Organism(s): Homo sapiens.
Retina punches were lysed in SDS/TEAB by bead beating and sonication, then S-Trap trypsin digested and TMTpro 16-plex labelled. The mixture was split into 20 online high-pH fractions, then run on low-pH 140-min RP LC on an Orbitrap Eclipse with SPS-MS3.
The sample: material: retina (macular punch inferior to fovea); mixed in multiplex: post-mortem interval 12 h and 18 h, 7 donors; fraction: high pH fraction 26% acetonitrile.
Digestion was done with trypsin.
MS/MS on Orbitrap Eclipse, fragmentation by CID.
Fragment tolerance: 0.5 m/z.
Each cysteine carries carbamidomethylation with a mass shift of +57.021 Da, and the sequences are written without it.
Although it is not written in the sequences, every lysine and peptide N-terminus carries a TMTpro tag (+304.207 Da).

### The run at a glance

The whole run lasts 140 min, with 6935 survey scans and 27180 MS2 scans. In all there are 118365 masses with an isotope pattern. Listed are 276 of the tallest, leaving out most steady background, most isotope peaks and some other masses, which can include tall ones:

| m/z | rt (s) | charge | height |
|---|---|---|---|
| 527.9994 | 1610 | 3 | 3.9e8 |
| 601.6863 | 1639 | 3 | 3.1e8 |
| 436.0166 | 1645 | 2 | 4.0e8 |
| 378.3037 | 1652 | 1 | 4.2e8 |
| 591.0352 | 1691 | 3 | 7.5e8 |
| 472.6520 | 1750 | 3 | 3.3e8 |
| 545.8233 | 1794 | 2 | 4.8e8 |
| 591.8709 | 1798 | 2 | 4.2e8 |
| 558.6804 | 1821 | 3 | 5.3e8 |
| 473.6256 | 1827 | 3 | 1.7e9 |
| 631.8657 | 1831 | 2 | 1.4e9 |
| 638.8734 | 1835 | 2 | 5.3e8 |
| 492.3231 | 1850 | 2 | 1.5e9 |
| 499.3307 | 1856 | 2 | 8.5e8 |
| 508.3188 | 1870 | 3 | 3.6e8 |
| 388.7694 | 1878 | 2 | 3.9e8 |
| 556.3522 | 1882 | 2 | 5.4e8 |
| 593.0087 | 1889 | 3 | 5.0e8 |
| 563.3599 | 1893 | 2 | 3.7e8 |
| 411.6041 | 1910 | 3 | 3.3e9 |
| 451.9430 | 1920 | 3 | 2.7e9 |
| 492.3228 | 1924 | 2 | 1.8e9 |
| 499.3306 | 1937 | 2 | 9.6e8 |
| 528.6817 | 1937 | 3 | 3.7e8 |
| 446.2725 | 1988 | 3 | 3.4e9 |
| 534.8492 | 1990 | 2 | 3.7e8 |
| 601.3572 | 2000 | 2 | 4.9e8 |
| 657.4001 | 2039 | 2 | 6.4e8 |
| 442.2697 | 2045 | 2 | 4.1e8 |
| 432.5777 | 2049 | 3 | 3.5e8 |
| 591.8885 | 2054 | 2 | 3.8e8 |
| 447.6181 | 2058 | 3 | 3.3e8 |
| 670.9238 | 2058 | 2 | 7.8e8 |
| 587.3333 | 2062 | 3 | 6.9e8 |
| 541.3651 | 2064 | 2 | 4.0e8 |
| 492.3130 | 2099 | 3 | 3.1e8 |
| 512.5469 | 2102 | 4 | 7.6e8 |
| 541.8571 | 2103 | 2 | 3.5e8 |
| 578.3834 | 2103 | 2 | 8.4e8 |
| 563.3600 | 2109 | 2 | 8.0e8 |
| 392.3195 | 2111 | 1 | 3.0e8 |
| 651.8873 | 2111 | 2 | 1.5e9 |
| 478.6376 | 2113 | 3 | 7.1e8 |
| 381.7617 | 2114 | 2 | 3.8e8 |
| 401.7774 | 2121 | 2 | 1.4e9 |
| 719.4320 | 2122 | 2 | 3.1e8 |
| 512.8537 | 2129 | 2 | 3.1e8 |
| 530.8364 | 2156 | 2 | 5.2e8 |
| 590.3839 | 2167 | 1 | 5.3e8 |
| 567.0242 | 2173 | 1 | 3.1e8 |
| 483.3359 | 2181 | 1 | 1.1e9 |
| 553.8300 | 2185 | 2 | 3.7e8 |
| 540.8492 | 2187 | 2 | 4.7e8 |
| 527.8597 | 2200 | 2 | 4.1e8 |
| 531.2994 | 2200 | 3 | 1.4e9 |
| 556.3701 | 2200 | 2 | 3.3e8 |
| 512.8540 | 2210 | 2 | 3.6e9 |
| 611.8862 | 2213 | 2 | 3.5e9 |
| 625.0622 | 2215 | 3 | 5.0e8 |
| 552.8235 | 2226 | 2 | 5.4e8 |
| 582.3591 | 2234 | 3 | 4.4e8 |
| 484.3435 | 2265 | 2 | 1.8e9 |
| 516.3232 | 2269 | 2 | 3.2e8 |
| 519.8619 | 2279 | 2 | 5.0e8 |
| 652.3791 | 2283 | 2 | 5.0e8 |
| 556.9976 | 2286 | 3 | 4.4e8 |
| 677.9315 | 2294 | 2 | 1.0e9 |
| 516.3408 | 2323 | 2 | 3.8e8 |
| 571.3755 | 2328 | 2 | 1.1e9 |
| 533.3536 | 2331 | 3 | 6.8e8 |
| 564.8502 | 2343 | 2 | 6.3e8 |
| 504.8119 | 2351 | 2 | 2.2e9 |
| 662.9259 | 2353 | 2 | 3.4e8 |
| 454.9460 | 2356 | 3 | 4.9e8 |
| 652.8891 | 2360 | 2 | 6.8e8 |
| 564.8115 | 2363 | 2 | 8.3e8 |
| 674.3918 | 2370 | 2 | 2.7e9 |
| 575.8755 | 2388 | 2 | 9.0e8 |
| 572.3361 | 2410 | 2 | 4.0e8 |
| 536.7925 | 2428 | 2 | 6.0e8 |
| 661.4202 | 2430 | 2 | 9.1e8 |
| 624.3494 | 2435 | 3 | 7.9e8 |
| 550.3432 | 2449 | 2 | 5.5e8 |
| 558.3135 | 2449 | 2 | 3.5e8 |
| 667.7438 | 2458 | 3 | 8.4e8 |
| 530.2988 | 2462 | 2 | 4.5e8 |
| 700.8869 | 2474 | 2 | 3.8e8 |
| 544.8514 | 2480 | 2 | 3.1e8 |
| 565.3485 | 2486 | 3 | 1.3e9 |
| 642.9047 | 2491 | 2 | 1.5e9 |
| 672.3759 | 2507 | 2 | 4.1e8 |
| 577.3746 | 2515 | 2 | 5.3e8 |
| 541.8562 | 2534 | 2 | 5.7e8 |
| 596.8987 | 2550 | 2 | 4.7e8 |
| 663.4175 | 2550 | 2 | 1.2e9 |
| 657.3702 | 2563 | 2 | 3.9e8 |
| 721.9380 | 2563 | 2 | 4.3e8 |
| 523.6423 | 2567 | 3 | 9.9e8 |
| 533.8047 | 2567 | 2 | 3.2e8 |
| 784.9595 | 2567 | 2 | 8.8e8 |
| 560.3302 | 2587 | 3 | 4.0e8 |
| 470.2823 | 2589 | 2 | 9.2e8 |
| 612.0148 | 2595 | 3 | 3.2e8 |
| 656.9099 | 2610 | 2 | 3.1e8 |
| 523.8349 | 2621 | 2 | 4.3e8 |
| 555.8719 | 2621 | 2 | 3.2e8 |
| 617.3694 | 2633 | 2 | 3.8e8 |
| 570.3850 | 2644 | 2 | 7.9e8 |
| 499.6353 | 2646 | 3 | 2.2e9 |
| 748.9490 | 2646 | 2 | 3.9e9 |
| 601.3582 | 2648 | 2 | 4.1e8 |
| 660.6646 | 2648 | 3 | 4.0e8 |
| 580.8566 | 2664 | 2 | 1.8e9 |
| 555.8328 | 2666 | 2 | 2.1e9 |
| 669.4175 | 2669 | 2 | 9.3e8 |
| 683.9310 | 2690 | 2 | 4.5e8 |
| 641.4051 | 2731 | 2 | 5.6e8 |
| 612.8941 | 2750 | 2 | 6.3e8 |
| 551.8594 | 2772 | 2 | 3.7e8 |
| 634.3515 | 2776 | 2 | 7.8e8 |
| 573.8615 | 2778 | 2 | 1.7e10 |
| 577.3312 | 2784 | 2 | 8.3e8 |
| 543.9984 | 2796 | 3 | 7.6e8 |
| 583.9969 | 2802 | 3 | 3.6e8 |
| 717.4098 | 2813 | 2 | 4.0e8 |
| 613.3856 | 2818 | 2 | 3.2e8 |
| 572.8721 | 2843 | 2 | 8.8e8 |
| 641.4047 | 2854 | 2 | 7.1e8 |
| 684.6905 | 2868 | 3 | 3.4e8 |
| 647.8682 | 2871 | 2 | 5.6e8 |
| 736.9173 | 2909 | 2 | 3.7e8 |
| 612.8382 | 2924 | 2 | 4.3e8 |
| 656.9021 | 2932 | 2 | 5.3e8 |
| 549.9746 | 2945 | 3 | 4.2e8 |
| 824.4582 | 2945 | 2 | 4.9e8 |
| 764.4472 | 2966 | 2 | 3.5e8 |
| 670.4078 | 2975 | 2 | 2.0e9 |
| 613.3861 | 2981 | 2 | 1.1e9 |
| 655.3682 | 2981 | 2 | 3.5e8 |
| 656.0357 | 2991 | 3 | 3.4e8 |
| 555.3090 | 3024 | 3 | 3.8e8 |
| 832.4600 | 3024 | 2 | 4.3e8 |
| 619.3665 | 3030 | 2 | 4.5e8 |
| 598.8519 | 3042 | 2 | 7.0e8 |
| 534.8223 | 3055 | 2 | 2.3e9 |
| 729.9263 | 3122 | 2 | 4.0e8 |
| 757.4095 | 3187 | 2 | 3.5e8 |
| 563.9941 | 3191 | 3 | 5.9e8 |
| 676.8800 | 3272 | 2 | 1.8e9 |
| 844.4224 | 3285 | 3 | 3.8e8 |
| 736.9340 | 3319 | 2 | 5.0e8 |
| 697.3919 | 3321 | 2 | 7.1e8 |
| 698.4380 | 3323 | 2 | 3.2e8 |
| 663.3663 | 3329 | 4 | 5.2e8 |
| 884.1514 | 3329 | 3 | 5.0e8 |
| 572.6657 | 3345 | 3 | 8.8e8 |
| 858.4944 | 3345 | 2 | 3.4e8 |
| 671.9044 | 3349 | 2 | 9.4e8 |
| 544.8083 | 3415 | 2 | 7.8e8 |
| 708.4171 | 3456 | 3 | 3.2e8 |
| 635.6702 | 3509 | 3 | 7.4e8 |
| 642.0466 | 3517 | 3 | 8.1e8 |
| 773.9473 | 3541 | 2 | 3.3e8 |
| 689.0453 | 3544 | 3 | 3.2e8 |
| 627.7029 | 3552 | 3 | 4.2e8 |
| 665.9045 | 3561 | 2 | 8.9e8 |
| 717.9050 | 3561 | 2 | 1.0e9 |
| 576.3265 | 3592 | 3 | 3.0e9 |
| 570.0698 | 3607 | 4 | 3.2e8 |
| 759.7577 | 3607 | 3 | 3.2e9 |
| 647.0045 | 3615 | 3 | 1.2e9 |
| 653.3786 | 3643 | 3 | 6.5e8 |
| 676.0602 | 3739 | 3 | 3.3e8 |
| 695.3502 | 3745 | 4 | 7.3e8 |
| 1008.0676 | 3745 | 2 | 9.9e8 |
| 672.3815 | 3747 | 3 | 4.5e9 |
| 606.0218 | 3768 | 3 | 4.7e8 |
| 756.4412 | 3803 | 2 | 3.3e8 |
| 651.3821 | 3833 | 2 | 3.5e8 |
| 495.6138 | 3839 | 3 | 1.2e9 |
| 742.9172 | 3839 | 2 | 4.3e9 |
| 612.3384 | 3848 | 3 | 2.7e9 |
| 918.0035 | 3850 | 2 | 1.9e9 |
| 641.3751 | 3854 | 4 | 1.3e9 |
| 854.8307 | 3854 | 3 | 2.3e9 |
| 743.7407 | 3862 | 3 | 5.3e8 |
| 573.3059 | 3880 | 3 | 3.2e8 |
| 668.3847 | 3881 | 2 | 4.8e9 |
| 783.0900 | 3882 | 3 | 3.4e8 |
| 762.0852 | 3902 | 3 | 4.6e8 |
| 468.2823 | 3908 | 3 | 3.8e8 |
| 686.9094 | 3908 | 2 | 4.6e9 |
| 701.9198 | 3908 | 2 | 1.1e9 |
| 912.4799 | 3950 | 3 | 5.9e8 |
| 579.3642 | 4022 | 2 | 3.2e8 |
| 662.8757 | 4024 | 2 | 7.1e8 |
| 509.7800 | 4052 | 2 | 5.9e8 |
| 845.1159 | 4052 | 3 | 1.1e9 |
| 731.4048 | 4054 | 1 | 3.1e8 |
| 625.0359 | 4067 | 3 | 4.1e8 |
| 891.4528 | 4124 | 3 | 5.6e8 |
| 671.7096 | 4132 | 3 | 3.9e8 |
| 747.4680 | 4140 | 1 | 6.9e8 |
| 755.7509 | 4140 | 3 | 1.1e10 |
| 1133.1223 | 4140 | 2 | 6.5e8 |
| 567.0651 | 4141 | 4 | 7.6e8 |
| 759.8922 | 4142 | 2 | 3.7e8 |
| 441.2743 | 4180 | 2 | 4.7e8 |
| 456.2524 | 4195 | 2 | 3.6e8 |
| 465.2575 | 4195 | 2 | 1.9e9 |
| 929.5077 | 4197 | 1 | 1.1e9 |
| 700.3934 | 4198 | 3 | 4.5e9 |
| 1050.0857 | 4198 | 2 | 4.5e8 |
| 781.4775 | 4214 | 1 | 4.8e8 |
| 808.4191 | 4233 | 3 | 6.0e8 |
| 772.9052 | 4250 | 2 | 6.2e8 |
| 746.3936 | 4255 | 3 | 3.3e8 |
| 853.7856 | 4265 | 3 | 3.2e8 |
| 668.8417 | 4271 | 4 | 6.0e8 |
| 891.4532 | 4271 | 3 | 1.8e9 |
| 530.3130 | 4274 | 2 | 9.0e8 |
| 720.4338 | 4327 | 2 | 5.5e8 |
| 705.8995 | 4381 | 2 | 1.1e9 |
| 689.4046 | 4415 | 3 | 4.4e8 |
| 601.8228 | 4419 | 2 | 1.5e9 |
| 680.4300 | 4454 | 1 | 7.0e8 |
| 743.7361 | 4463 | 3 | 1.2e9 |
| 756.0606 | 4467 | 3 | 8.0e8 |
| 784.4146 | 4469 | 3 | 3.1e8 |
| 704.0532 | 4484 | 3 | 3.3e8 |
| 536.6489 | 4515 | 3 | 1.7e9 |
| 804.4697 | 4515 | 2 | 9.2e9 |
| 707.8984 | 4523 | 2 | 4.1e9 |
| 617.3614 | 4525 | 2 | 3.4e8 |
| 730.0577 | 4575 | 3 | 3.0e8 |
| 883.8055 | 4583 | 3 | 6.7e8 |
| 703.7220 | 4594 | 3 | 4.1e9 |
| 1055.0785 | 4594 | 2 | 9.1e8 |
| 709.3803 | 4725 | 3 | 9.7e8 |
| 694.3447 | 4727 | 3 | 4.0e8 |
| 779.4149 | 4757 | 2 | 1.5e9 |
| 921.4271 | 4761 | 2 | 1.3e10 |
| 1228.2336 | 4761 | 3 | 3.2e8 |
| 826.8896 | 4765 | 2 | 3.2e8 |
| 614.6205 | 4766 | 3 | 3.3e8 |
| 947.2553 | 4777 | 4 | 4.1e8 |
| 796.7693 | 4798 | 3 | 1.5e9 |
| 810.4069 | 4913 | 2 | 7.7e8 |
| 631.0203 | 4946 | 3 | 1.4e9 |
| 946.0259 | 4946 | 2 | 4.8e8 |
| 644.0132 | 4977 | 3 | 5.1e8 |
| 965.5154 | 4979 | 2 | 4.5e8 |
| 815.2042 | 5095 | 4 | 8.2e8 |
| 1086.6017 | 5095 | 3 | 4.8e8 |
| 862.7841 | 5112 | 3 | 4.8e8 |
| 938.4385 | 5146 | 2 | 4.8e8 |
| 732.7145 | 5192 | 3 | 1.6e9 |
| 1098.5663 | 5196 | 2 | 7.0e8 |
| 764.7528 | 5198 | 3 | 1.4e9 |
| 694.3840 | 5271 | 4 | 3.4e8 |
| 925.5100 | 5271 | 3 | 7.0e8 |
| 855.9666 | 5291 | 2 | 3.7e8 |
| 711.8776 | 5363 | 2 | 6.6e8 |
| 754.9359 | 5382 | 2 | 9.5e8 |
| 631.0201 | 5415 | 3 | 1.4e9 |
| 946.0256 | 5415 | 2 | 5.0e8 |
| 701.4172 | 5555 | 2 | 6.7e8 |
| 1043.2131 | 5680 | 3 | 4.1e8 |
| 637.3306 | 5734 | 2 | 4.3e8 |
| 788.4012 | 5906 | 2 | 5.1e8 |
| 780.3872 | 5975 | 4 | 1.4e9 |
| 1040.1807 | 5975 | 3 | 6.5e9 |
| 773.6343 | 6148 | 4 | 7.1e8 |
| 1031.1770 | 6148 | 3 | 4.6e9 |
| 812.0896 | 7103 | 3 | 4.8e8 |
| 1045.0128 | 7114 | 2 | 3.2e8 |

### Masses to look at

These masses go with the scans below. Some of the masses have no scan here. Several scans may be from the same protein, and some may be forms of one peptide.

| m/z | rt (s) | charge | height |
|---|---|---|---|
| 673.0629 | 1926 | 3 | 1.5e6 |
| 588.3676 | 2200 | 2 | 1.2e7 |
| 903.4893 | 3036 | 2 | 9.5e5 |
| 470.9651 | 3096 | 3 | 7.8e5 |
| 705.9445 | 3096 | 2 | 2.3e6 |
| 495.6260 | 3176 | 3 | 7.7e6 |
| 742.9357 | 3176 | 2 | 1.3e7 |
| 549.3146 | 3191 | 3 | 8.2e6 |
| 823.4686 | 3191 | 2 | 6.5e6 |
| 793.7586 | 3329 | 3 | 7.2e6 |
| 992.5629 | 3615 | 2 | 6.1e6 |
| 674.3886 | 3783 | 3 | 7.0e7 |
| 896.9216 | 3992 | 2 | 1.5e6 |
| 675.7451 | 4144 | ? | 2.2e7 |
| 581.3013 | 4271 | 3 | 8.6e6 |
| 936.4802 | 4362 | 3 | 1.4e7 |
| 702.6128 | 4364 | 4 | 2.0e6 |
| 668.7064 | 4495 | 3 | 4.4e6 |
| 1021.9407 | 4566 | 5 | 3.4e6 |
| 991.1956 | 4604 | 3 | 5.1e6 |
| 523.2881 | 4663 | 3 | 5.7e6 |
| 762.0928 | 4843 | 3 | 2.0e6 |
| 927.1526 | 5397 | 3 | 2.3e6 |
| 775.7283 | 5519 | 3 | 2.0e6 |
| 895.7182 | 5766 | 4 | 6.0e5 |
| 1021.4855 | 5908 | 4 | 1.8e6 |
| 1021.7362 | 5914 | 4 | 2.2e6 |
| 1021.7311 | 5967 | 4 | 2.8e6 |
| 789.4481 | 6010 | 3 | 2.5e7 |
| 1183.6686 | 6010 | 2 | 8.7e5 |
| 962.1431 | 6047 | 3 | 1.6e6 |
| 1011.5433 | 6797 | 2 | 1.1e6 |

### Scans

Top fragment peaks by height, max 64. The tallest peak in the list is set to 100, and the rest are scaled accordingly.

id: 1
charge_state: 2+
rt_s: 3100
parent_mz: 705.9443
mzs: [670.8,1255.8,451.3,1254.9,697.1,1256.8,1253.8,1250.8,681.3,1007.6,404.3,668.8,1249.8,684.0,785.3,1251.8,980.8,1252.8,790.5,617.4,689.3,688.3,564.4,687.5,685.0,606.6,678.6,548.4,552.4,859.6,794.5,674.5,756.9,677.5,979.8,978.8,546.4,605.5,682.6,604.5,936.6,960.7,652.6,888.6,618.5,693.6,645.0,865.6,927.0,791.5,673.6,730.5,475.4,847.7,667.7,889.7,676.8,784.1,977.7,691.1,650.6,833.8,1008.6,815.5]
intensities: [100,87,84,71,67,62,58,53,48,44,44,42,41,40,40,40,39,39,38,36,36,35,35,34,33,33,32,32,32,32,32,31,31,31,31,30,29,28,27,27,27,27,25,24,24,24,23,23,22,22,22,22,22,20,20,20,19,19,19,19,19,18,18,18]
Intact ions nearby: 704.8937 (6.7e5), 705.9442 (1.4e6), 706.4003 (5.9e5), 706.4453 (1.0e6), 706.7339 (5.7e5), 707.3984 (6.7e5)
Interpreted peaks:
y1 451.3
y2 552.4
y3 681.3
y4 794.5
y5 865.6
y6 936.6
y7 1007.6
b1 404.3
b2 475.4
b3 546.4
b4 617.4
b5 730.5
b6 859.6
b7 960.7
p-H2O 2+ 697.1
y7 13C 1008.6
Suggested sequence: VAAALETK - almost certain
Protein: APC membrane recruitment protein 2 (AMER2, Q8N7J2)

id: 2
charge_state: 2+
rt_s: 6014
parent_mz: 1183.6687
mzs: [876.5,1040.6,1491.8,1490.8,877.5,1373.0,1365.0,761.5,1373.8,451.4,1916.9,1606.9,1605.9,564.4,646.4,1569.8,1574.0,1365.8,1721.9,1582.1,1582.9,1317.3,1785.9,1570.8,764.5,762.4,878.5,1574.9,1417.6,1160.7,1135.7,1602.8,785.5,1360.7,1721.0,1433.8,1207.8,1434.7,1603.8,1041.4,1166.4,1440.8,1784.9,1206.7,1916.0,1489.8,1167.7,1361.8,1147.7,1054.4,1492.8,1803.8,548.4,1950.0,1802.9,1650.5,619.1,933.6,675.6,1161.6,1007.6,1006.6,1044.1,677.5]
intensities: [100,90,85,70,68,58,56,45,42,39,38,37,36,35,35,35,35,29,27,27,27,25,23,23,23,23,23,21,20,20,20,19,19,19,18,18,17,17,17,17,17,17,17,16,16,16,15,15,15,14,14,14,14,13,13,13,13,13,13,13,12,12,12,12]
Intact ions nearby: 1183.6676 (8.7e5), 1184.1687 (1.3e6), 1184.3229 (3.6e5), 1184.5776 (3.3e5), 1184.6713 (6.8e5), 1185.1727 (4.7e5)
Interpreted peaks:
y1 451.4
y2 564.4
y3 677.5
y4 764.5
y6 1006.6
y7 1135.7
y8 1206.7
y10 1433.8
y11 1490.8
y12 1605.9
y13 1721.0
b3 646.4
b4 761.5
b5 876.5
b6 933.6
b8 1160.7
b10 1360.7
b11 1489.8
b12 1602.8
b14 1802.9
b15 1916.0
b14-H2O 1784.9
b14-NH3 1785.9
b4 13C 762.4
b8 13C 1161.6
b10 13C 1361.8
y10 13C 1434.7
b12 13C 1603.8
y12 13C 1606.9
b14 13C 1803.8
Suggested sequence: LLDDN[Deamidated]GNIAEELSILK - almost certain
Protein: Selenoprotein F (SELENOF, O60613)

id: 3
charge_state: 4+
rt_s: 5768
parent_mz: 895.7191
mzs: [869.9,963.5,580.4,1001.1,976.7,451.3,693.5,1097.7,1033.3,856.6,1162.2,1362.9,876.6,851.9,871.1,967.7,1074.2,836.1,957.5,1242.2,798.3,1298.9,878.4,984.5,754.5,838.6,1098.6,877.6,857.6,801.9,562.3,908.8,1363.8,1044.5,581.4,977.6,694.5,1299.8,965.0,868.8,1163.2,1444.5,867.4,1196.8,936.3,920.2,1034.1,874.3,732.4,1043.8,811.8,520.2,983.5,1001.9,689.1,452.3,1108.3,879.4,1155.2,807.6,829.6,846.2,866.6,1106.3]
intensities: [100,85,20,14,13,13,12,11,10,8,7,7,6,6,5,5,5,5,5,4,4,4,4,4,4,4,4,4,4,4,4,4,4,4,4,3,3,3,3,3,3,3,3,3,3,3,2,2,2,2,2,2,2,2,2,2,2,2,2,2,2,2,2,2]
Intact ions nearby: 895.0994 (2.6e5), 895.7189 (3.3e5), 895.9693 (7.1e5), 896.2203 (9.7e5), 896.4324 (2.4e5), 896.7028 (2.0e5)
Interpreted peaks:
y1 451.3
y2 580.4
y3 693.5
y4 856.6
b14 2+ 876.6
b16 2+ 976.7
b17 2+ 1033.3
b19 2+ 1162.2
b20 2+ 1242.2
b21 2+ 1298.9
b23 3+ 963.5
y4-H2O 838.6
y6 or b18 2+ 1097.7
y1 13C 452.3
y2 13C 581.4
y3 13C 694.5
y4 13C 857.6
Suggested sequence: ILANHADPNSGLDESILEECLQYLEK - almost certain
Protein: E3 ubiquitin-protein ligase UBR4 (UBR4, Q5T4S7)

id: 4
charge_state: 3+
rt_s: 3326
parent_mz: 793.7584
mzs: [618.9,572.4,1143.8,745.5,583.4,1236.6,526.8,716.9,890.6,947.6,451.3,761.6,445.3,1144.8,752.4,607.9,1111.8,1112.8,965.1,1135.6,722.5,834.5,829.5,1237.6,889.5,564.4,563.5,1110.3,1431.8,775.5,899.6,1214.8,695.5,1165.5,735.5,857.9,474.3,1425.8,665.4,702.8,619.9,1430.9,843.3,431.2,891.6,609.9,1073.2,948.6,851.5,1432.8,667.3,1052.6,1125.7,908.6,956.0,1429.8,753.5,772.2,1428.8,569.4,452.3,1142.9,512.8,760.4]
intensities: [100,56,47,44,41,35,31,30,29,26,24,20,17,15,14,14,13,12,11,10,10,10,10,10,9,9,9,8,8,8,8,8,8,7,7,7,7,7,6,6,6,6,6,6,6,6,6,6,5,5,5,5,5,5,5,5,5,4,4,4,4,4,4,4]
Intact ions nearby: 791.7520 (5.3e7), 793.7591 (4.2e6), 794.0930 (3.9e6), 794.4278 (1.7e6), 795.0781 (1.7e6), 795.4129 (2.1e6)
Interpreted peaks:
y1 451.3
y2 564.4
y3 665.4
y4 722.5
y6 890.6
y7 947.6
y7 2+ 474.3
y9 1143.8
y9 2+ 572.4
y10 1214.8
y10 2+ 607.9
b3 695.5
b4 752.4
b5 889.5
b5 2+ 445.3
b6 1052.6
b6 2+ 526.8
b7 1165.5
b7 2+ 583.4
b8 1236.6
b8 2+ 618.9
b10 2+ 716.9
b11 2+ 745.5
b13 2+ 829.5
b14 2+ 857.9
b15 2+ 908.6
b16 2+ 965.1
y5-H2O 775.5
y9-H2O 1125.7
y9-H2O 2+ 563.5
b15-H2O 2+ 899.6
b16-H2O 2+ 956.0
y1 13C 452.3
b4 13C 753.5
y7 13C 948.6
y9 13C 1144.8
b8 13C 1237.6
Suggested sequence: DCDGHYLAPVGPAGTLK - almost certain
Protein: Fascin-2 (FSCN2, O14926)

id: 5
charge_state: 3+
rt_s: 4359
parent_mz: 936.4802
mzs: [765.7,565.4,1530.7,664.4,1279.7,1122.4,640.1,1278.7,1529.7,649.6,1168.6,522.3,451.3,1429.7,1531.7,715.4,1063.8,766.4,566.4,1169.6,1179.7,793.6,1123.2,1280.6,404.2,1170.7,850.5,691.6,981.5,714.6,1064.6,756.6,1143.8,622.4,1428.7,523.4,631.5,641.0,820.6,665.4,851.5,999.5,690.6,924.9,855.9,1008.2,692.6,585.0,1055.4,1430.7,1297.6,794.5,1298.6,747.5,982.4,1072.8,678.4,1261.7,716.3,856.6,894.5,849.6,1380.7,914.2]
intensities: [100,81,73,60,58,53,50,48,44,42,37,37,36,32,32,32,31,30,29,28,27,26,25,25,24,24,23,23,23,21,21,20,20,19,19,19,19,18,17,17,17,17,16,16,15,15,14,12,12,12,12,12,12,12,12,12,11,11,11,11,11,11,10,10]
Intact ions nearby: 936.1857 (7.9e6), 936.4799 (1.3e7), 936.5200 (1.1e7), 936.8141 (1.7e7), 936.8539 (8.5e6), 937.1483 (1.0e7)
Interpreted peaks:
y1 451.3
y2 565.4
y3 664.4
y4 793.6
y5 894.5
y6 981.5
y9 1278.7
y10 2+ 690.6
y12 2+ 820.6
b3 622.4
b8 1055.4
b9 1168.6
b10 1297.6
b10 2+ 649.6
b11 1428.7
b12 1529.7
b12 2+ 765.7
b14 2+ 849.6
b15 2+ 914.2
b17 2+ 1008.2
b18 2+ 1072.8
b19 2+ 1122.4
y9-NH3 1261.7
b10-H2O 1279.7
y9 2+ or b10-H2O 2+ 640.1
y2 13C 566.4
y3 13C 665.4
y4 13C 794.5
y6 13C 982.4
b9 13C 1169.6
b10-H2O 13C 1280.6
b10 13C 1298.6
Suggested sequence: GLFSSDSGIEMTPAESTEVNK - almost certain
Protein: Reticulon-1 (RTN1, Q16799)

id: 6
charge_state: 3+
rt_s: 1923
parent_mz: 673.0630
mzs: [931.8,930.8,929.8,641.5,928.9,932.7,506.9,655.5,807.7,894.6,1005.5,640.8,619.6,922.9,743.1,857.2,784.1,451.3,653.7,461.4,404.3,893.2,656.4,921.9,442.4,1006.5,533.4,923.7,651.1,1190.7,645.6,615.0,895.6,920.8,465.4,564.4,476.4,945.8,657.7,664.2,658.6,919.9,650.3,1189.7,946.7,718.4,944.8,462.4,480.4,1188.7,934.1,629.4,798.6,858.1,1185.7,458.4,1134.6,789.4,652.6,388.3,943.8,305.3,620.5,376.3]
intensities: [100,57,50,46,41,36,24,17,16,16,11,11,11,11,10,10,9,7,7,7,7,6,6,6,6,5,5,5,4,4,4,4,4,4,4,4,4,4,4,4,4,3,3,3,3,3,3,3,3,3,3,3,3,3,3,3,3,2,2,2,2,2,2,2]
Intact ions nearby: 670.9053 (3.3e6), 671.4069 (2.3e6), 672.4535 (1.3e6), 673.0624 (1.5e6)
Interpreted peaks:
y1 451.3
y3 2+ 506.9
y5 2+ 615.0
y8 2+ 743.1
y9 2+ 807.7
b1 404.3
b2 533.4
b4 718.4
b5 789.4
b7 1005.5
b8 1134.6
b9 2+ 784.1
y6-H2O 2+ 641.5
a1 376.3
b7 13C 1006.5
Suggested sequence: VEGQATDEKK - almost certain
Protein: SWI/SNF complex subunit SMARCC2 (SMARCC2, Q8TAQ2)

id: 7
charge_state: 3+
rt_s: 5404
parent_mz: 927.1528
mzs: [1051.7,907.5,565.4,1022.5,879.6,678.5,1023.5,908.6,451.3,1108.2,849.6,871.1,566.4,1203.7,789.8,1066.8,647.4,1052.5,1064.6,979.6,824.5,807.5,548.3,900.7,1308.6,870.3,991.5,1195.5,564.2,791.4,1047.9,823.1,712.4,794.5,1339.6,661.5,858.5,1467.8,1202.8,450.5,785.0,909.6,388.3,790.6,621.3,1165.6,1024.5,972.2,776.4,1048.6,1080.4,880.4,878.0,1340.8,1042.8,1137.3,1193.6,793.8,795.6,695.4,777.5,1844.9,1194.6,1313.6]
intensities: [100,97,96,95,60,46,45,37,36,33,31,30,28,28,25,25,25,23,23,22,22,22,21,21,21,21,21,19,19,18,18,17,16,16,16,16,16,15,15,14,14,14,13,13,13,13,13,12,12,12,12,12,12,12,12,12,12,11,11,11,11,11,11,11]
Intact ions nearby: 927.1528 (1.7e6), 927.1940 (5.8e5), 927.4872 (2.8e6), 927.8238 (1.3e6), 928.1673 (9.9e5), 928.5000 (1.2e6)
Interpreted peaks:
y1 451.3
y2 565.4
y3 678.5
y4 807.5
y6 1064.6
y12 2+ 879.6
b3 647.4
b4 794.5
b5 907.5
b6 1022.5
b9 1339.6
b10 1467.8
b11 2+ 785.0
b12 2+ 858.5
b13 1844.9
b15 2+ 1051.7
b16 2+ 1108.2
y2-NH3 548.3
y4-NH3 790.6
y7-H2O 1193.6
b12-H2O 2+ 849.6
b9-H2O 2+ or y3-NH3 661.5
y2 13C 566.4
b5 13C 908.6
b6 13C 1023.5
b9 13C 1340.8
Suggested sequence: DNIFIDPGYQTFEQELNK - almost certain
Protein: Zinc finger MYM-type protein 2 (ZMYM2, Q9UBW7)

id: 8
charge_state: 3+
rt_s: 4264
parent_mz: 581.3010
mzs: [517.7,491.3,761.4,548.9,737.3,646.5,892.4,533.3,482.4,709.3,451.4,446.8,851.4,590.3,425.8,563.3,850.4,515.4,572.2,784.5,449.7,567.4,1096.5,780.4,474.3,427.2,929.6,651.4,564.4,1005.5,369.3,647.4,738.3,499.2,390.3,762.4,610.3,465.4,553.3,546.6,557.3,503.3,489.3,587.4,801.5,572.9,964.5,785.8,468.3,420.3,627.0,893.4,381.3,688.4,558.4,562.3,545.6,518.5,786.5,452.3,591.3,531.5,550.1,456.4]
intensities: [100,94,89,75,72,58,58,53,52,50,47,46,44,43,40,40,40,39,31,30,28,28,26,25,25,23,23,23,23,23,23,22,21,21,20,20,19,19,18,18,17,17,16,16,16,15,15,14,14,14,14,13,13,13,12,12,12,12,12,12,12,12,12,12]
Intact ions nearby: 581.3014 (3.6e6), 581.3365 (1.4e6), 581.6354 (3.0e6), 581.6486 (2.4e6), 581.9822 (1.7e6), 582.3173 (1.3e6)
Interpreted peaks: -
Suggested sequence: unknown

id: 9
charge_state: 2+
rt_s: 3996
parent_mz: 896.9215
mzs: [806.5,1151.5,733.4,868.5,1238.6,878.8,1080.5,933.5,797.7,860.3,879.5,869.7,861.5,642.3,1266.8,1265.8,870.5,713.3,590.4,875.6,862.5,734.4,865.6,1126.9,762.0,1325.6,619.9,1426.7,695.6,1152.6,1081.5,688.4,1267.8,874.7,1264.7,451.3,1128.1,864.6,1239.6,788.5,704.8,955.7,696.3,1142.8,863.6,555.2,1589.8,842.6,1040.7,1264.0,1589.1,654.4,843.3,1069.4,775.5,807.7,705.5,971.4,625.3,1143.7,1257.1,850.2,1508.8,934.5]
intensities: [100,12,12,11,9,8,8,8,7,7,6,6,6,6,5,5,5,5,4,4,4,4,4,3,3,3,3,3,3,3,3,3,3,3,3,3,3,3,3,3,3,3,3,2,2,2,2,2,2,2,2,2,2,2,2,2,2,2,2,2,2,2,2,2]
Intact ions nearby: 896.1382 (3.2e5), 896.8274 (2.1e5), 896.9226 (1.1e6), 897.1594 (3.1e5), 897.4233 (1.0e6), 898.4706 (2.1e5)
Interpreted peaks:
y5 555.2
y6 642.3
y7 713.3
y8 860.3
b3 688.4
b4 775.5
b6 933.5
b7 1080.5
b8 1151.5
b9 1238.6
b10 1325.6
b11 1426.7
y6-NH3 625.3
y7-NH3 696.3
y8-NH3 843.3
b6 13C 934.5
b7 13C 1081.5
b8 13C 1152.6
b9 13C 1239.6
Suggested sequence: GYYSSAFASSTNAY - almost certain
Protein: Ubiquitin carboxyl-terminal hydrolase 47 (USP47, Q96K76)

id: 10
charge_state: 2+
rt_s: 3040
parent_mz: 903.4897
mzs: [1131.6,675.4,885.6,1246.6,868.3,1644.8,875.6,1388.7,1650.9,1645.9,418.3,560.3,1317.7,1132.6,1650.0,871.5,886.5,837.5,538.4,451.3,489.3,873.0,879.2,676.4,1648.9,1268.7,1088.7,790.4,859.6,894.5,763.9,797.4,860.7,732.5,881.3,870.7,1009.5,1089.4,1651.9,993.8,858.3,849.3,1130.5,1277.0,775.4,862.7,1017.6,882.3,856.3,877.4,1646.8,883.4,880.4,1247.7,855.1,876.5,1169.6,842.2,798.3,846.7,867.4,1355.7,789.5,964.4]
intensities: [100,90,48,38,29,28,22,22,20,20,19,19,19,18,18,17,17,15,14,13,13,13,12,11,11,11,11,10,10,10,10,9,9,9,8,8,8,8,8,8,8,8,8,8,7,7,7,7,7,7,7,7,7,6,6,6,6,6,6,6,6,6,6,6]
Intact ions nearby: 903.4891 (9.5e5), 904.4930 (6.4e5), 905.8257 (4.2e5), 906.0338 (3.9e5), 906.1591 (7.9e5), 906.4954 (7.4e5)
Interpreted peaks:
y1 451.3
y2 538.4
y4 797.4
y6 1017.6
y8 1131.6
y9 1246.6
y10 1317.7
y11 1388.7
b1 418.3
b2 489.3
b3 560.3
b4 675.4
b5 732.5
b6 789.5
b8 1009.5
b9 1169.6
b10 1268.7
b11 1355.7
p-H2O 2+ 894.5
b4 13C 676.4
y4 13C 798.3
y8 13C 1132.6
y9 13C 1247.7
Suggested sequence: LAAN[Deamidated]GGGYCVSK - almost certain
Protein: Retinol dehydrogenase 5 (RDH5, Q92781)

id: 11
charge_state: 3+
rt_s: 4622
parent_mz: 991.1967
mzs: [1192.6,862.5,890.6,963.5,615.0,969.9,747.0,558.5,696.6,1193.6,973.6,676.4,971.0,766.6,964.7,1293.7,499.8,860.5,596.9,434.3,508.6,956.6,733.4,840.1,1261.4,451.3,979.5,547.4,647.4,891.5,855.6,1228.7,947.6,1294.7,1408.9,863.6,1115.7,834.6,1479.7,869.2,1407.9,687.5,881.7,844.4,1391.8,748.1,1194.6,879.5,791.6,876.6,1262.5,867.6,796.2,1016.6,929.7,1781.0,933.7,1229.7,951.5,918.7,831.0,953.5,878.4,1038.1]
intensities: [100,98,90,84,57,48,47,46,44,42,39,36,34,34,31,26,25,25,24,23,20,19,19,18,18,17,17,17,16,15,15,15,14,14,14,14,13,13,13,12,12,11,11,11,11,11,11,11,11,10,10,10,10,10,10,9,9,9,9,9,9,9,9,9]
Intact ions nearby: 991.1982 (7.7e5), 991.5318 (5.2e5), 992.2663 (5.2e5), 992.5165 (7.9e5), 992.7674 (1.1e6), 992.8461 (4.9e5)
Interpreted peaks:
y1 451.3
y2 508.6
y5 879.5
y8 1192.6
y8 2+ 596.9
y9 1293.7
y9 2+ 647.4
y11 1479.7
b4 687.5
b7 1016.6
b8 1115.7
b8 2+ 558.5
b9 1228.7
b9 2+ 615.0
b10 1391.8
b10 2+ 696.6
b11 2+ 747.0
b13 2+ 840.1
b14 2+ 890.6
b21 2+ 1261.4
y1-NH3 434.3
y4-H2O 733.4
y5-NH3 862.5
b12-H2O 2+ 766.6
b13-H2O 2+ 831.0
b14-H2O 2+ 881.7
b16-H2O 2+ 973.6
b17-H2O 2+ 1038.1
y5-NH3 13C 863.6
y8 13C 1193.6
b9 13C 1229.7
y9 13C 1294.7
Suggested sequence: APTIETVVLYTGETPSEQDQGK - almost certain
Protein: Large ribosomal subunit protein bL32m (MRPL32, Q9BYC8)

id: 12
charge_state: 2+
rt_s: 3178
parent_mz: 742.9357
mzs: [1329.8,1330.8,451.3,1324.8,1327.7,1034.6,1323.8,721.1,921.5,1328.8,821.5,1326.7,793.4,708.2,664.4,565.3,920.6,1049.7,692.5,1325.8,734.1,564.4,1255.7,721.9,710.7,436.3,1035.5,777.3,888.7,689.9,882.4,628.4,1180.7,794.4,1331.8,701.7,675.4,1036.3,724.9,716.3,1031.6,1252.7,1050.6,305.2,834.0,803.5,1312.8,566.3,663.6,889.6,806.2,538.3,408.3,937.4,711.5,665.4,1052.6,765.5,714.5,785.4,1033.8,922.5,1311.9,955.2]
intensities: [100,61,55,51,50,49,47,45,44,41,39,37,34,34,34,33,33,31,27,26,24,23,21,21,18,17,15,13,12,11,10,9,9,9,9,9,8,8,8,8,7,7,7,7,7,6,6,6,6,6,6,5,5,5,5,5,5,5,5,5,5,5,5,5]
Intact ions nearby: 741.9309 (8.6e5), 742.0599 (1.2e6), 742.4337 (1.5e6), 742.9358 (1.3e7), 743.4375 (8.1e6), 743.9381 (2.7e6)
Interpreted peaks:
y1 451.3
y2 564.4
y3 692.5
y4 821.5
y5 920.6
y6 1049.7
b1 436.3
b2 565.3
b3 664.4
b4 793.4
b5 921.5
b6 1034.6
y3-NH3 675.4
y4-H2O 803.5
y6-H2O 1031.6
a1 408.3
a4 765.5
p-H2O 2+ 734.1
b2 13C 566.3
b3 13C 665.4
b4 13C 794.4
b5 13C 922.5
b6 13C 1035.5
y6 13C 1050.6
Suggested sequence: MEVEQLK - almost certain
Protein: Guanine nucleotide-binding protein G(I)/G(S)/G(O) subunit gamma-T2 (GNGT2, O14610)

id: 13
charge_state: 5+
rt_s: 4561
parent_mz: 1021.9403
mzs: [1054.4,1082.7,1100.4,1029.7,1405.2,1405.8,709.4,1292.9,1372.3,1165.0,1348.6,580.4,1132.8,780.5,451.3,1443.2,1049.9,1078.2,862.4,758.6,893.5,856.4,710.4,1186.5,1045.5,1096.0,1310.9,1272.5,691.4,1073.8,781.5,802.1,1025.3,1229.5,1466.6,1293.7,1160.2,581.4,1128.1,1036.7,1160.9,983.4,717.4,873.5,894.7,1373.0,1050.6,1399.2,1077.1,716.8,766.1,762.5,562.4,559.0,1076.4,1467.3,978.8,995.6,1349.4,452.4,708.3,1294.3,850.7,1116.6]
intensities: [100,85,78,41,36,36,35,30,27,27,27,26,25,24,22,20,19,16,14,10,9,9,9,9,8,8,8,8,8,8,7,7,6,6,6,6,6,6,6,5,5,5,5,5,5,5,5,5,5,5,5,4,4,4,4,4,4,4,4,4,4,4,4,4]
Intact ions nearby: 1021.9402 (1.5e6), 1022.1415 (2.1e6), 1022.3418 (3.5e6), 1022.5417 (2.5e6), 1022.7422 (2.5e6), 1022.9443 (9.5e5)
Interpreted peaks:
y1 451.3
y2 580.4
y3 709.4
y4 780.5
y5 893.5
b4 758.6
b5 873.5
b7 1116.6
b17 2+ 1076.4
b18 2+ 1292.9
b28 3+ 1348.6
b29 3+ 1372.3
b30 3+ 1405.2
b31 3+ 1443.2
y2-H2O 562.4
y3-H2O 691.4
y4-H2O 762.5
b5-NH3 856.4
b24 3+ or b8-NH3 1186.5
y1 13C 452.4
y2 13C 581.4
y3 13C 710.4
y4 13C 781.5
y5 13C 894.7
Suggested sequence: IINLDNESQTTSSSNNEKPGEQEKEEDIAVLAEEK - highly likely
Protein: WD repeat-containing protein 48 (WDR48, Q8TAF3)

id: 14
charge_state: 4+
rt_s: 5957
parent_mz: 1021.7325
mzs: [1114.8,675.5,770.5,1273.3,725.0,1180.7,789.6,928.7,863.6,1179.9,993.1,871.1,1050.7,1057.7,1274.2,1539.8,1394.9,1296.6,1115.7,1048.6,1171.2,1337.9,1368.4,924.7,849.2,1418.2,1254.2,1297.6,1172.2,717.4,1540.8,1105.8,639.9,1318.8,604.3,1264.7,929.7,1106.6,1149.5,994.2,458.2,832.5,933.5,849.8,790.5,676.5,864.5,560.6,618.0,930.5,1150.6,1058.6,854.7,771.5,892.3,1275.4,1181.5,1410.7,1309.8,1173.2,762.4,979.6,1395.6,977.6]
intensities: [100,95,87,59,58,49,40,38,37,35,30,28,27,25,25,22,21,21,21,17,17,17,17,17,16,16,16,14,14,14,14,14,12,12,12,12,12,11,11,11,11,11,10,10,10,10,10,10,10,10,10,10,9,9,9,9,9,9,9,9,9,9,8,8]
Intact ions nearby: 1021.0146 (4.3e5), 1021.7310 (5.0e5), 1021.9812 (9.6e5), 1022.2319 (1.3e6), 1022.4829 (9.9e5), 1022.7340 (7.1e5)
Interpreted peaks:
y4 458.2
y7 2+ 560.6
y8 2+ 618.0
y9 2+ 675.5
y10 2+ 725.0
y11 2+ 789.6
y12 2+ 871.1
y13 2+ 928.7
y14 2+ 993.1
y15 2+ 1057.7
y16 2+ 1114.8
y17 2+ 1179.9
y18 2+ 1273.3
y18 3+ 849.2
y19 2+ 1337.9
y19 3+ 892.3
y20 2+ 1394.9
b2 604.3
b3 717.4
b4 832.5
b5 933.5
b6 1048.6
b7 1149.5
b8 1296.6
b9 1410.7
b10 1539.8
b10 2+ 770.5
b11 2+ 863.6
b14 2+ 1050.7
b17 2+ 1254.2
b18 2+ 1318.8
b19 2+ 1368.4
b7 13C 1150.6
b8 13C 1297.6
Suggested sequence: WILDTDTFNEWMNEEDYEVN[Deamidated]DDKNPVSR - more likely than not; or WILDTDTFNEWMNEEDYEVNDDKN[Deamidated]PVSR - less likely
Protein: SWI/SNF complex subunit SMARCC2 (SMARCC2, Q8TAQ2)

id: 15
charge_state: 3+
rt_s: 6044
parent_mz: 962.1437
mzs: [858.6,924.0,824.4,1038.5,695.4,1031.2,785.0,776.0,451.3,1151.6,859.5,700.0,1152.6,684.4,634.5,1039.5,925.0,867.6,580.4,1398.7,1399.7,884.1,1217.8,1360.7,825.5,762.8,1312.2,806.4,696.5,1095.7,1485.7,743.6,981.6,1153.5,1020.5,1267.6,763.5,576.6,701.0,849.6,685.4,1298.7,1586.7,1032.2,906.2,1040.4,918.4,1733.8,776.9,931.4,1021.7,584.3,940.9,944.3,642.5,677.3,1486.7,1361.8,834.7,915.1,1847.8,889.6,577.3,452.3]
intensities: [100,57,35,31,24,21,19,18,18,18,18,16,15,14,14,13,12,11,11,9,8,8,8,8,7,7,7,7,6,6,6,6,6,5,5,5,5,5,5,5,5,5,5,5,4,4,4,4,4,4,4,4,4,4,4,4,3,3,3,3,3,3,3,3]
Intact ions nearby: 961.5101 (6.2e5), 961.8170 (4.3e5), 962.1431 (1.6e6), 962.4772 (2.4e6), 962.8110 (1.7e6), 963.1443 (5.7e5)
Interpreted peaks:
y1 451.3
y2 580.4
y3 695.4
y4 824.4
y6 1038.5
y7 1151.6
y8 1298.7
b3 684.4
b8 1267.6
b8 2+ 634.5
b9 1398.7
b9 2+ 700.0
b10 1485.7
b11 1586.7
b12 1733.8
b12 2+ 867.6
b14 2+ 981.6
b15 2+ 1031.2
b16 2+ 1095.7
b18 2+ 1217.8
y3-H2O 677.3
y4-H2O 806.4
y6-H2O 1020.5
b11-H2O 2+ 785.0
b12-H2O 2+ 858.6
y1 13C 452.3
b3 13C 685.4
y3 13C 696.5
y4 13C 825.5
Suggested sequence: MTFPEELDMSTFIDVEDEK - almost certain
Protein: Ubiquitin carboxyl-terminal hydrolase 47 (USP47, Q96K76)

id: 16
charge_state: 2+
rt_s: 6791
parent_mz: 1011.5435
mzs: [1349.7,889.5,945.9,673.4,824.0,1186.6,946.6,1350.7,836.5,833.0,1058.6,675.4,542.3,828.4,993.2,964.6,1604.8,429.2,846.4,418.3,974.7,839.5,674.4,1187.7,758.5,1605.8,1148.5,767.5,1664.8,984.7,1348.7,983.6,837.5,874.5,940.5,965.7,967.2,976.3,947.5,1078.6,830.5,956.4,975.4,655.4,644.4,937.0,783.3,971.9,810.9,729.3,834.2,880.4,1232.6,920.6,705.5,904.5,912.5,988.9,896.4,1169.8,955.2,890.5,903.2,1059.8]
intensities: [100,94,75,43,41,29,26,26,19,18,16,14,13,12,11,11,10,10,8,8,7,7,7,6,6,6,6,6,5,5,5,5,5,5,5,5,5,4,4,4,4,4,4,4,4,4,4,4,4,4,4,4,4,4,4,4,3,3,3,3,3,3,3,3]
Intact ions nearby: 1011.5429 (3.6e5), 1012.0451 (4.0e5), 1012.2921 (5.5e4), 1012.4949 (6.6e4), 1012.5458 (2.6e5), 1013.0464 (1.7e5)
Interpreted peaks:
y6 673.4
y7 836.5
y8 964.6
y14 1604.8
b1 418.3
b3 644.4
b5 830.5
b7 1058.6
b8 1186.6
b9 1349.7
b12 1664.8
y6-H2O 655.4
y6 13C 674.4
y7 13C 837.5
y8 13C 965.7
b8 13C 1187.7
b9 13C 1350.7
y14 13C 1605.8
Suggested sequence: LPEADDIQYPSMLLL - almost certain
Protein: Prolyl endopeptidase (PREP, P48147)

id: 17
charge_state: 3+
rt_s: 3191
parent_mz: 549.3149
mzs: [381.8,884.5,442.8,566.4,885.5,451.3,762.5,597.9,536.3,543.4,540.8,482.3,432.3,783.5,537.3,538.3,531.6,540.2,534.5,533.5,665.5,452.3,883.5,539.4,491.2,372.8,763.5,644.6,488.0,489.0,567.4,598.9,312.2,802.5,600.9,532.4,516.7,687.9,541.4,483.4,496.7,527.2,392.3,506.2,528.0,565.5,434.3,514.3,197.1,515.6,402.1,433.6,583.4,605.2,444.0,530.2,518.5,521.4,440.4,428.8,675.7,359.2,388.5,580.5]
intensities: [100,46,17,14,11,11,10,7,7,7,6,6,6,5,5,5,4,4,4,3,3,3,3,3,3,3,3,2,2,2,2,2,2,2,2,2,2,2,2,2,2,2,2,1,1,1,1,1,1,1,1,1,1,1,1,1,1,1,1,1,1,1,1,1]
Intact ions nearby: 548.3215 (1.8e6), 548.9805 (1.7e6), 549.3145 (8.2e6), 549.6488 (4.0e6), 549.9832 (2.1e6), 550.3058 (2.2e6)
Interpreted peaks:
y1 451.3
y2 566.4
y3 665.5
y4 762.5
y4 2+ 381.8
y5 2+ 432.3
b4 783.5
b5 884.5
b5 2+ 442.8
b7 2+ 540.8
y4-H2O 2+ 372.8
b6-H2O 2+ 482.3
y1 13C 452.3
y2 13C 567.4
y4 13C 763.5
b5 13C 885.5
Suggested sequence: SYDLTPVDK - almost certain
Protein: Sec1 family domain-containing protein 1 (SCFD1, Q8WVM8)

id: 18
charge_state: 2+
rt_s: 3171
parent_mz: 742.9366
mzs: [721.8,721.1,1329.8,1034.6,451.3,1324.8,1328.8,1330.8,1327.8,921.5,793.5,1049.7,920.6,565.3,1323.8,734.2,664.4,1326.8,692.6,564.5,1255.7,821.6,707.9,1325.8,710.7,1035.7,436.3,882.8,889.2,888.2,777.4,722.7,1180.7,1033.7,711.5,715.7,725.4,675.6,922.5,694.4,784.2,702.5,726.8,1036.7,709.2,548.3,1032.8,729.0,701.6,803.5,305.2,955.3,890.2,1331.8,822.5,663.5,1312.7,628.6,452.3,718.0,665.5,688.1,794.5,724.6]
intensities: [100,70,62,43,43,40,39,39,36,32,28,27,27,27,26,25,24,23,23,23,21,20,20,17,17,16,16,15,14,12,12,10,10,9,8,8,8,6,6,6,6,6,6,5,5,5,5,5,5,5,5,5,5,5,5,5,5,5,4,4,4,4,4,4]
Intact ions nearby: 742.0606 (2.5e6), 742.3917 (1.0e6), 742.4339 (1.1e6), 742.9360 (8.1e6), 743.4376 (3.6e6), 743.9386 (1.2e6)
The same precursor as scan 12 and at about the same time. Recurring here: that scan's b5, b6, y1, y2, y3, y4, y5 and y6.
Interpreted peaks:
y1 451.3
y2 564.5
y3 692.6
y4 821.6
y5 920.6
y6 1049.7
b1 436.3
b2 565.3
b3 664.4
b4 793.5
b5 921.5
b6 1034.6
y3-NH3 675.6
y4-H2O 803.5
b2-NH3 548.3
p-H2O 2+ 734.2
y1 13C 452.3
b3 13C 665.5
b4 13C 794.5
y4 13C 822.5
b5 13C 922.5
b6 13C 1035.7
Suggested sequence: MEVEQLK - almost certain
Protein: Guanine nucleotide-binding protein G(I)/G(S)/G(O) subunit gamma-T2 (GNGT2, O14610)

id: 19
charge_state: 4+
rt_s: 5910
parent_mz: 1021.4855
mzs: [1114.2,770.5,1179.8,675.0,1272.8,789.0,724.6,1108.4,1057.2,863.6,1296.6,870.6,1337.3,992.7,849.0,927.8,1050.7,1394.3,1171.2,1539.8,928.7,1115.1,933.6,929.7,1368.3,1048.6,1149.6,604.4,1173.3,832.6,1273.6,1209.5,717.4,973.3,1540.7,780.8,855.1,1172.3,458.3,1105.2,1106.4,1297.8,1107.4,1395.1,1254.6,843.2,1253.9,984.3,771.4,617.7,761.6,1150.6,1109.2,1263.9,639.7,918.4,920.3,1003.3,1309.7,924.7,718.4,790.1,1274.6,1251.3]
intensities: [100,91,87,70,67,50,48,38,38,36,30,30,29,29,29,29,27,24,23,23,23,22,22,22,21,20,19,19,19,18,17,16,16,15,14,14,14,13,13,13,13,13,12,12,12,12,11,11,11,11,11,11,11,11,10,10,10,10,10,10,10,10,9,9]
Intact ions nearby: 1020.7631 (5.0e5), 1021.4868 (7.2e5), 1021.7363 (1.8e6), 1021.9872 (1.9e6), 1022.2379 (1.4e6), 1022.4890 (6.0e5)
Interpreted peaks:
y4 458.3
y9 2+ 675.0
y10 2+ 724.6
y11 2+ 789.0
y12 2+ 870.6
y14 2+ 992.7
y15 2+ 1057.2
y16 2+ 1114.2
y17 2+ 1179.8
y18 2+ 1272.8
y18 3+ 849.0
y19 2+ 1337.3
y20 2+ 1394.3
b2 604.4
b3 717.4
b4 832.6
b5 933.6
b6 1048.6
b7 1149.6
b8 1296.6
b10 1539.8
b10 2+ 770.5
b11 2+ 863.6
b14 2+ 1050.7
b19 2+ 1368.3
b18-H2O 2+ 1309.7
b3 13C 718.4
b7 13C 1150.6
b8 13C 1297.8
b10 13C 1540.7
Suggested sequence: WILDTDTFNEWMNEEDYEVNDDKNPVSR - almost certain
Protein: SWI/SNF complex subunit SMARCC2 (SMARCC2, Q8TAQ2)

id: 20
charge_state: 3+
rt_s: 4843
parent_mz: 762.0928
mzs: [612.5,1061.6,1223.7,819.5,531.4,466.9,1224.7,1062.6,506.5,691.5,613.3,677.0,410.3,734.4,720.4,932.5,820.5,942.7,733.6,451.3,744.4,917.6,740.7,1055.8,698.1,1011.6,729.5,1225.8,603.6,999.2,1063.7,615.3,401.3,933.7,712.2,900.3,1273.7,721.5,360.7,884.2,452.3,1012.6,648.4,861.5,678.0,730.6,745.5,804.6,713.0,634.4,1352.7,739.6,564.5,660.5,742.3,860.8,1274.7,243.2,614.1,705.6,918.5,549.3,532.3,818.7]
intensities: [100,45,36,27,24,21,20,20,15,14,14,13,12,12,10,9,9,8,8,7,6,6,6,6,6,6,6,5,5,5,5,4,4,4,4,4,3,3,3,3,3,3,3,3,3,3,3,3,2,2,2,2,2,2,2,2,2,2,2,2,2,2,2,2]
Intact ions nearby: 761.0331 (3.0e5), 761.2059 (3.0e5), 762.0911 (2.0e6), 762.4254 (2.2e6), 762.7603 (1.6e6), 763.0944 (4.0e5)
Interpreted peaks:
y3 401.3
y7 729.5
y10 1011.6
y10 2+ 506.5
y12 1223.7
y12 2+ 612.5
y14 2+ 733.6
b3 720.4
b4 819.5
b4 2+ 410.3
b5 932.5
b5 2+ 466.9
b6 1061.6
b6 2+ 531.4
b8 1273.7
b15 2+ 942.7
b16 2+ 999.2
b17 2+ 1055.8
y13 2+ or b9-H2O 2+ 677.0
b3 13C 721.5
y7 13C 730.6
b4 13C 820.5
y10 13C 1012.6
b6 13C 1062.6
y12 13C 1224.7
b8 13C 1274.7
Suggested sequence: QTWVLEPDPGQGTAVLLR - highly likely
Protein: Fascin-2 (FSCN2, O14926)

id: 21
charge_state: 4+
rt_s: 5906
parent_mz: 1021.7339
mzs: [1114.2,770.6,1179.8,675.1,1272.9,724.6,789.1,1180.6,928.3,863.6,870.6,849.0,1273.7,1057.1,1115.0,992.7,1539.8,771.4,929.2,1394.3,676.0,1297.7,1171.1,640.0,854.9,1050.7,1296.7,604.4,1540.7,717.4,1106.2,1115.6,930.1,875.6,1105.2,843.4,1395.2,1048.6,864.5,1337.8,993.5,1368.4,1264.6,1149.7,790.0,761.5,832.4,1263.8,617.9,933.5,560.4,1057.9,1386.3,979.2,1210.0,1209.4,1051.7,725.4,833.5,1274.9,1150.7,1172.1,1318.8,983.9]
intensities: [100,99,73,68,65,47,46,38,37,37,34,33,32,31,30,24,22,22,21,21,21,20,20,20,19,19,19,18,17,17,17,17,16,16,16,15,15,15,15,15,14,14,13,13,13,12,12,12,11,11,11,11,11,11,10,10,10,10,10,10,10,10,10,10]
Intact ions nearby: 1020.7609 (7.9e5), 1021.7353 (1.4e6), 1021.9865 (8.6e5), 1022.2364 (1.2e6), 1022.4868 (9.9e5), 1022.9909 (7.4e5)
Interpreted peaks:
y7 2+ 560.4
y8 2+ 617.9
y9 2+ 675.1
y10 2+ 724.6
y11 2+ 789.1
y12 2+ 870.6
y13 2+ 928.3
y14 2+ 992.7
y15 2+ 1057.1
y16 2+ 1114.2
y17 2+ 1179.8
y18 2+ 1272.9
y18 3+ 849.0
y20 2+ 1394.3
b2 604.4
b3 717.4
b4 832.4
b5 933.5
b6 1048.6
b7 1149.7
b8 1296.7
b10 1539.8
b10 2+ 770.6
b11 2+ 863.6
b14 2+ 1050.7
b18 2+ 1318.8
b19 2+ 1368.4
b7 13C 1150.7
b10 13C 1540.7
Suggested sequence: WILDTDTFNEWMNEEDYEVNDDKNPVSR isolated at M+1 - about even; or WILDTDTFNEWMN[Deamidated]EEDYEVNDDKNPVSR - less likely; or WILDTDTFNEWMNEEDYEVN[Deamidated]DDKNPVSR - less likely
Protein: SWI/SNF complex subunit SMARCC2 (SMARCC2, Q8TAQ2)

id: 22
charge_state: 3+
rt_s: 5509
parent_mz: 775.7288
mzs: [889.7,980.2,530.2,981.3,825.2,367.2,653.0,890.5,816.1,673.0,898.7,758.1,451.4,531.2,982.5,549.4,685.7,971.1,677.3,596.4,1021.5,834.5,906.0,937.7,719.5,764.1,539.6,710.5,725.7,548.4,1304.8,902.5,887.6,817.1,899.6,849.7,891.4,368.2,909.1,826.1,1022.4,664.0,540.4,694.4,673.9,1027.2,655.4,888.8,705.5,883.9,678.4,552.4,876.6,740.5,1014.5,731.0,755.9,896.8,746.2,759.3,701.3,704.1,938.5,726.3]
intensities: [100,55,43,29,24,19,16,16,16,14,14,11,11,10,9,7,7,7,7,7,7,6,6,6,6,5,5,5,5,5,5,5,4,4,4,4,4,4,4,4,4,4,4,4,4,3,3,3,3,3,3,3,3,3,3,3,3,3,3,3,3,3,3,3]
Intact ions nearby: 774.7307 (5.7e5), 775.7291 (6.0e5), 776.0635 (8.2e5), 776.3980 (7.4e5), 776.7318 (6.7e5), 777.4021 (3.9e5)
Interpreted peaks:
y3 367.2
y4 530.2
y5 677.3
y8 1021.5
y11 2+ 673.0
b4 705.5
b5 834.5
b8 2+ 596.4
b9 1304.8
b9 2+ 653.0
b10 2+ 710.5
b12 2+ 825.2
b13 2+ 898.7
b14 2+ 980.2
b12-H2O 2+ 816.1
b13-H2O 2+ 889.7
a3 548.4
y3 13C 368.2
y4 13C 531.2
y5 13C 678.4
y8 13C 1022.4
Suggested sequence: LGTEEFPLIDQTFYPNH - almost certain
Protein: Synapsin-1 (SYN1, P17600)

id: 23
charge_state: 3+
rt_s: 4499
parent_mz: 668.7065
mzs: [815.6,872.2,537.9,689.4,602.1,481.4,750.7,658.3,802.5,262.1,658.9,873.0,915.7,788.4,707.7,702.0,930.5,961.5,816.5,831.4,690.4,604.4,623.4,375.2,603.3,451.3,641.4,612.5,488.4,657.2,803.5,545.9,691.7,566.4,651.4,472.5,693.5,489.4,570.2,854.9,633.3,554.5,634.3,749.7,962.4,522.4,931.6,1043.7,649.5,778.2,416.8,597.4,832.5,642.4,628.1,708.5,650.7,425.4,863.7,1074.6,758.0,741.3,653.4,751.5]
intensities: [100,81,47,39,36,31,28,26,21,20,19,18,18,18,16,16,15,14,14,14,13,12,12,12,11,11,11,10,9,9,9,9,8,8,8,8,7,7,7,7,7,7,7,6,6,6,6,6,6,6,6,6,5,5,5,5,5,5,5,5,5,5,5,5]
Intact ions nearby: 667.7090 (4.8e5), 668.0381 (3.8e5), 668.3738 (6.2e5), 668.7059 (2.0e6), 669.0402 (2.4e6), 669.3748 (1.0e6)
Interpreted peaks:
y2 262.1
y3 375.2
y4 488.4
y6 689.4
y7 802.5
y8 930.5
y9 1043.7
y9 2+ 522.4
y12 2+ 707.7
b6 961.5
b6 2+ 481.4
b7 1074.6
b7 2+ 537.9
b8 2+ 602.1
b9 2+ 658.3
b10 2+ 702.0
b12 2+ 815.6
b13 2+ 872.2
b14 2+ 915.7
y6 13C 690.4
y7 13C 803.5
y8 13C 931.6
b6 13C 962.4
Suggested sequence: VADNQELQLSNLLSR - almost certain
Protein: Telomerase-binding protein EST1A (SMG6, Q86US8)

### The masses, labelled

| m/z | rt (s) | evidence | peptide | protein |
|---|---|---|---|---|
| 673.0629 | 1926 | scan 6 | VEGQATDEKK | SMARCC2 |
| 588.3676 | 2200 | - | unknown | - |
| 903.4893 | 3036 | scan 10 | LAAN[Deamidated]GGGYCVSK | RDH5 |
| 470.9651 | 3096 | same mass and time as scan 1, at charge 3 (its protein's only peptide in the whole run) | VAAALETK | AMER2 (rests on one peptide) |
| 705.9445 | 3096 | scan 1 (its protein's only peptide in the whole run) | VAAALETK | AMER2 (rests on one peptide) |
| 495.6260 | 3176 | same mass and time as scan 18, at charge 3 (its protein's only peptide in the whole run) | MEVEQLK | GNGT2 (rests on one peptide) |
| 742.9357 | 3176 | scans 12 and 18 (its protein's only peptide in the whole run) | MEVEQLK | GNGT2 (rests on one peptide) |
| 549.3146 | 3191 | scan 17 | SYDLTPVDK | SCFD1 |
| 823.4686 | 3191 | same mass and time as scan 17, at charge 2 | SYDLTPVDK | SCFD1 |
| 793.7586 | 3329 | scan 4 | DCDGHYLAPVGPAGTLK | FSCN2 |
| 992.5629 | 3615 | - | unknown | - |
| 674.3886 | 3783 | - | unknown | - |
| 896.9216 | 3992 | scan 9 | GYYSSAFASSTNAY | USP47 |
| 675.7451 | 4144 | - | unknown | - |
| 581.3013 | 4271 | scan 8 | unknown | - |
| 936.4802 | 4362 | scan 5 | GLFSSDSGIEMTPAESTEVNK | RTN1 |
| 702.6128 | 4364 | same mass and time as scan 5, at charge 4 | GLFSSDSGIEMTPAESTEVNK | RTN1 |
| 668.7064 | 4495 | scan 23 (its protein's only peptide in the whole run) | VADNQELQLSNLLSR | SMG6 (rests on one peptide) |
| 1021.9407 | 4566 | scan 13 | IINLDNESQTTSSSNNEKPGEQEKEEDIAVLAEEK | WDR48 |
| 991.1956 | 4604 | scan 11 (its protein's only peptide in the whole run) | APTIETVVLYTGETPSEQDQGK | MRPL32 (rests on one peptide) |
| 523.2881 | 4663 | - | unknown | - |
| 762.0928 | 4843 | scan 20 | QTWVLEPDPGQGTAVLLR | FSCN2 |
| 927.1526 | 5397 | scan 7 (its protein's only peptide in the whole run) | DNIFIDPGYQTFEQELNK | ZMYM2 (rests on one peptide) |
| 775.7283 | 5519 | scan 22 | LGTEEFPLIDQTFYPNH | SYN1 |
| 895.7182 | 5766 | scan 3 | ILANHADPNSGLDESILEECLQYLEK | UBR4 |
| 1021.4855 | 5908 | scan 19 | WILDTDTFNEWMNEEDYEVNDDKNPVSR | SMARCC2 |
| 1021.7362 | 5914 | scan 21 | WILDTDTFNEWMNEEDYEVNDDKNPVSR isolated at M+1 (modification uncertain) | SMARCC2 |
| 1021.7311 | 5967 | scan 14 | WILDTDTFNEWMNEEDYEVN[Deamidated]DDKNPVSR (site uncertain) | SMARCC2 |
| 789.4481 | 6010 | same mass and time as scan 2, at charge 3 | LLDDN[Deamidated]GNIAEELSILK | SELENOF |
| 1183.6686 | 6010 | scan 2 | LLDDN[Deamidated]GNIAEELSILK | SELENOF |
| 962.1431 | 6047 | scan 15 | MTFPEELDMSTFIDVEDEK | USP47 |
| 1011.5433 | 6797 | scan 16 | LPEADDIQYPSMLLL | PREP |

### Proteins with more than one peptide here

- Scans 4 and 20: 2 peptides of Fascin-2 (FSCN2, O14926). These scans cover residues 44-61 and 223-239 of its 492 residues.
- Scans 6, 14, 19 and 21: 2 peptides of SWI/SNF complex subunit SMARCC2 (SMARCC2, Q8TAQ2). These scans cover residues 241-268 and 761-770 of its 1214 residues.
- Scans 9 and 15: 2 peptides of Ubiquitin carboxyl-terminal hydrolase 47 (USP47, Q96K76). These scans cover residues 409-427 and 544-557 of its 1375 residues.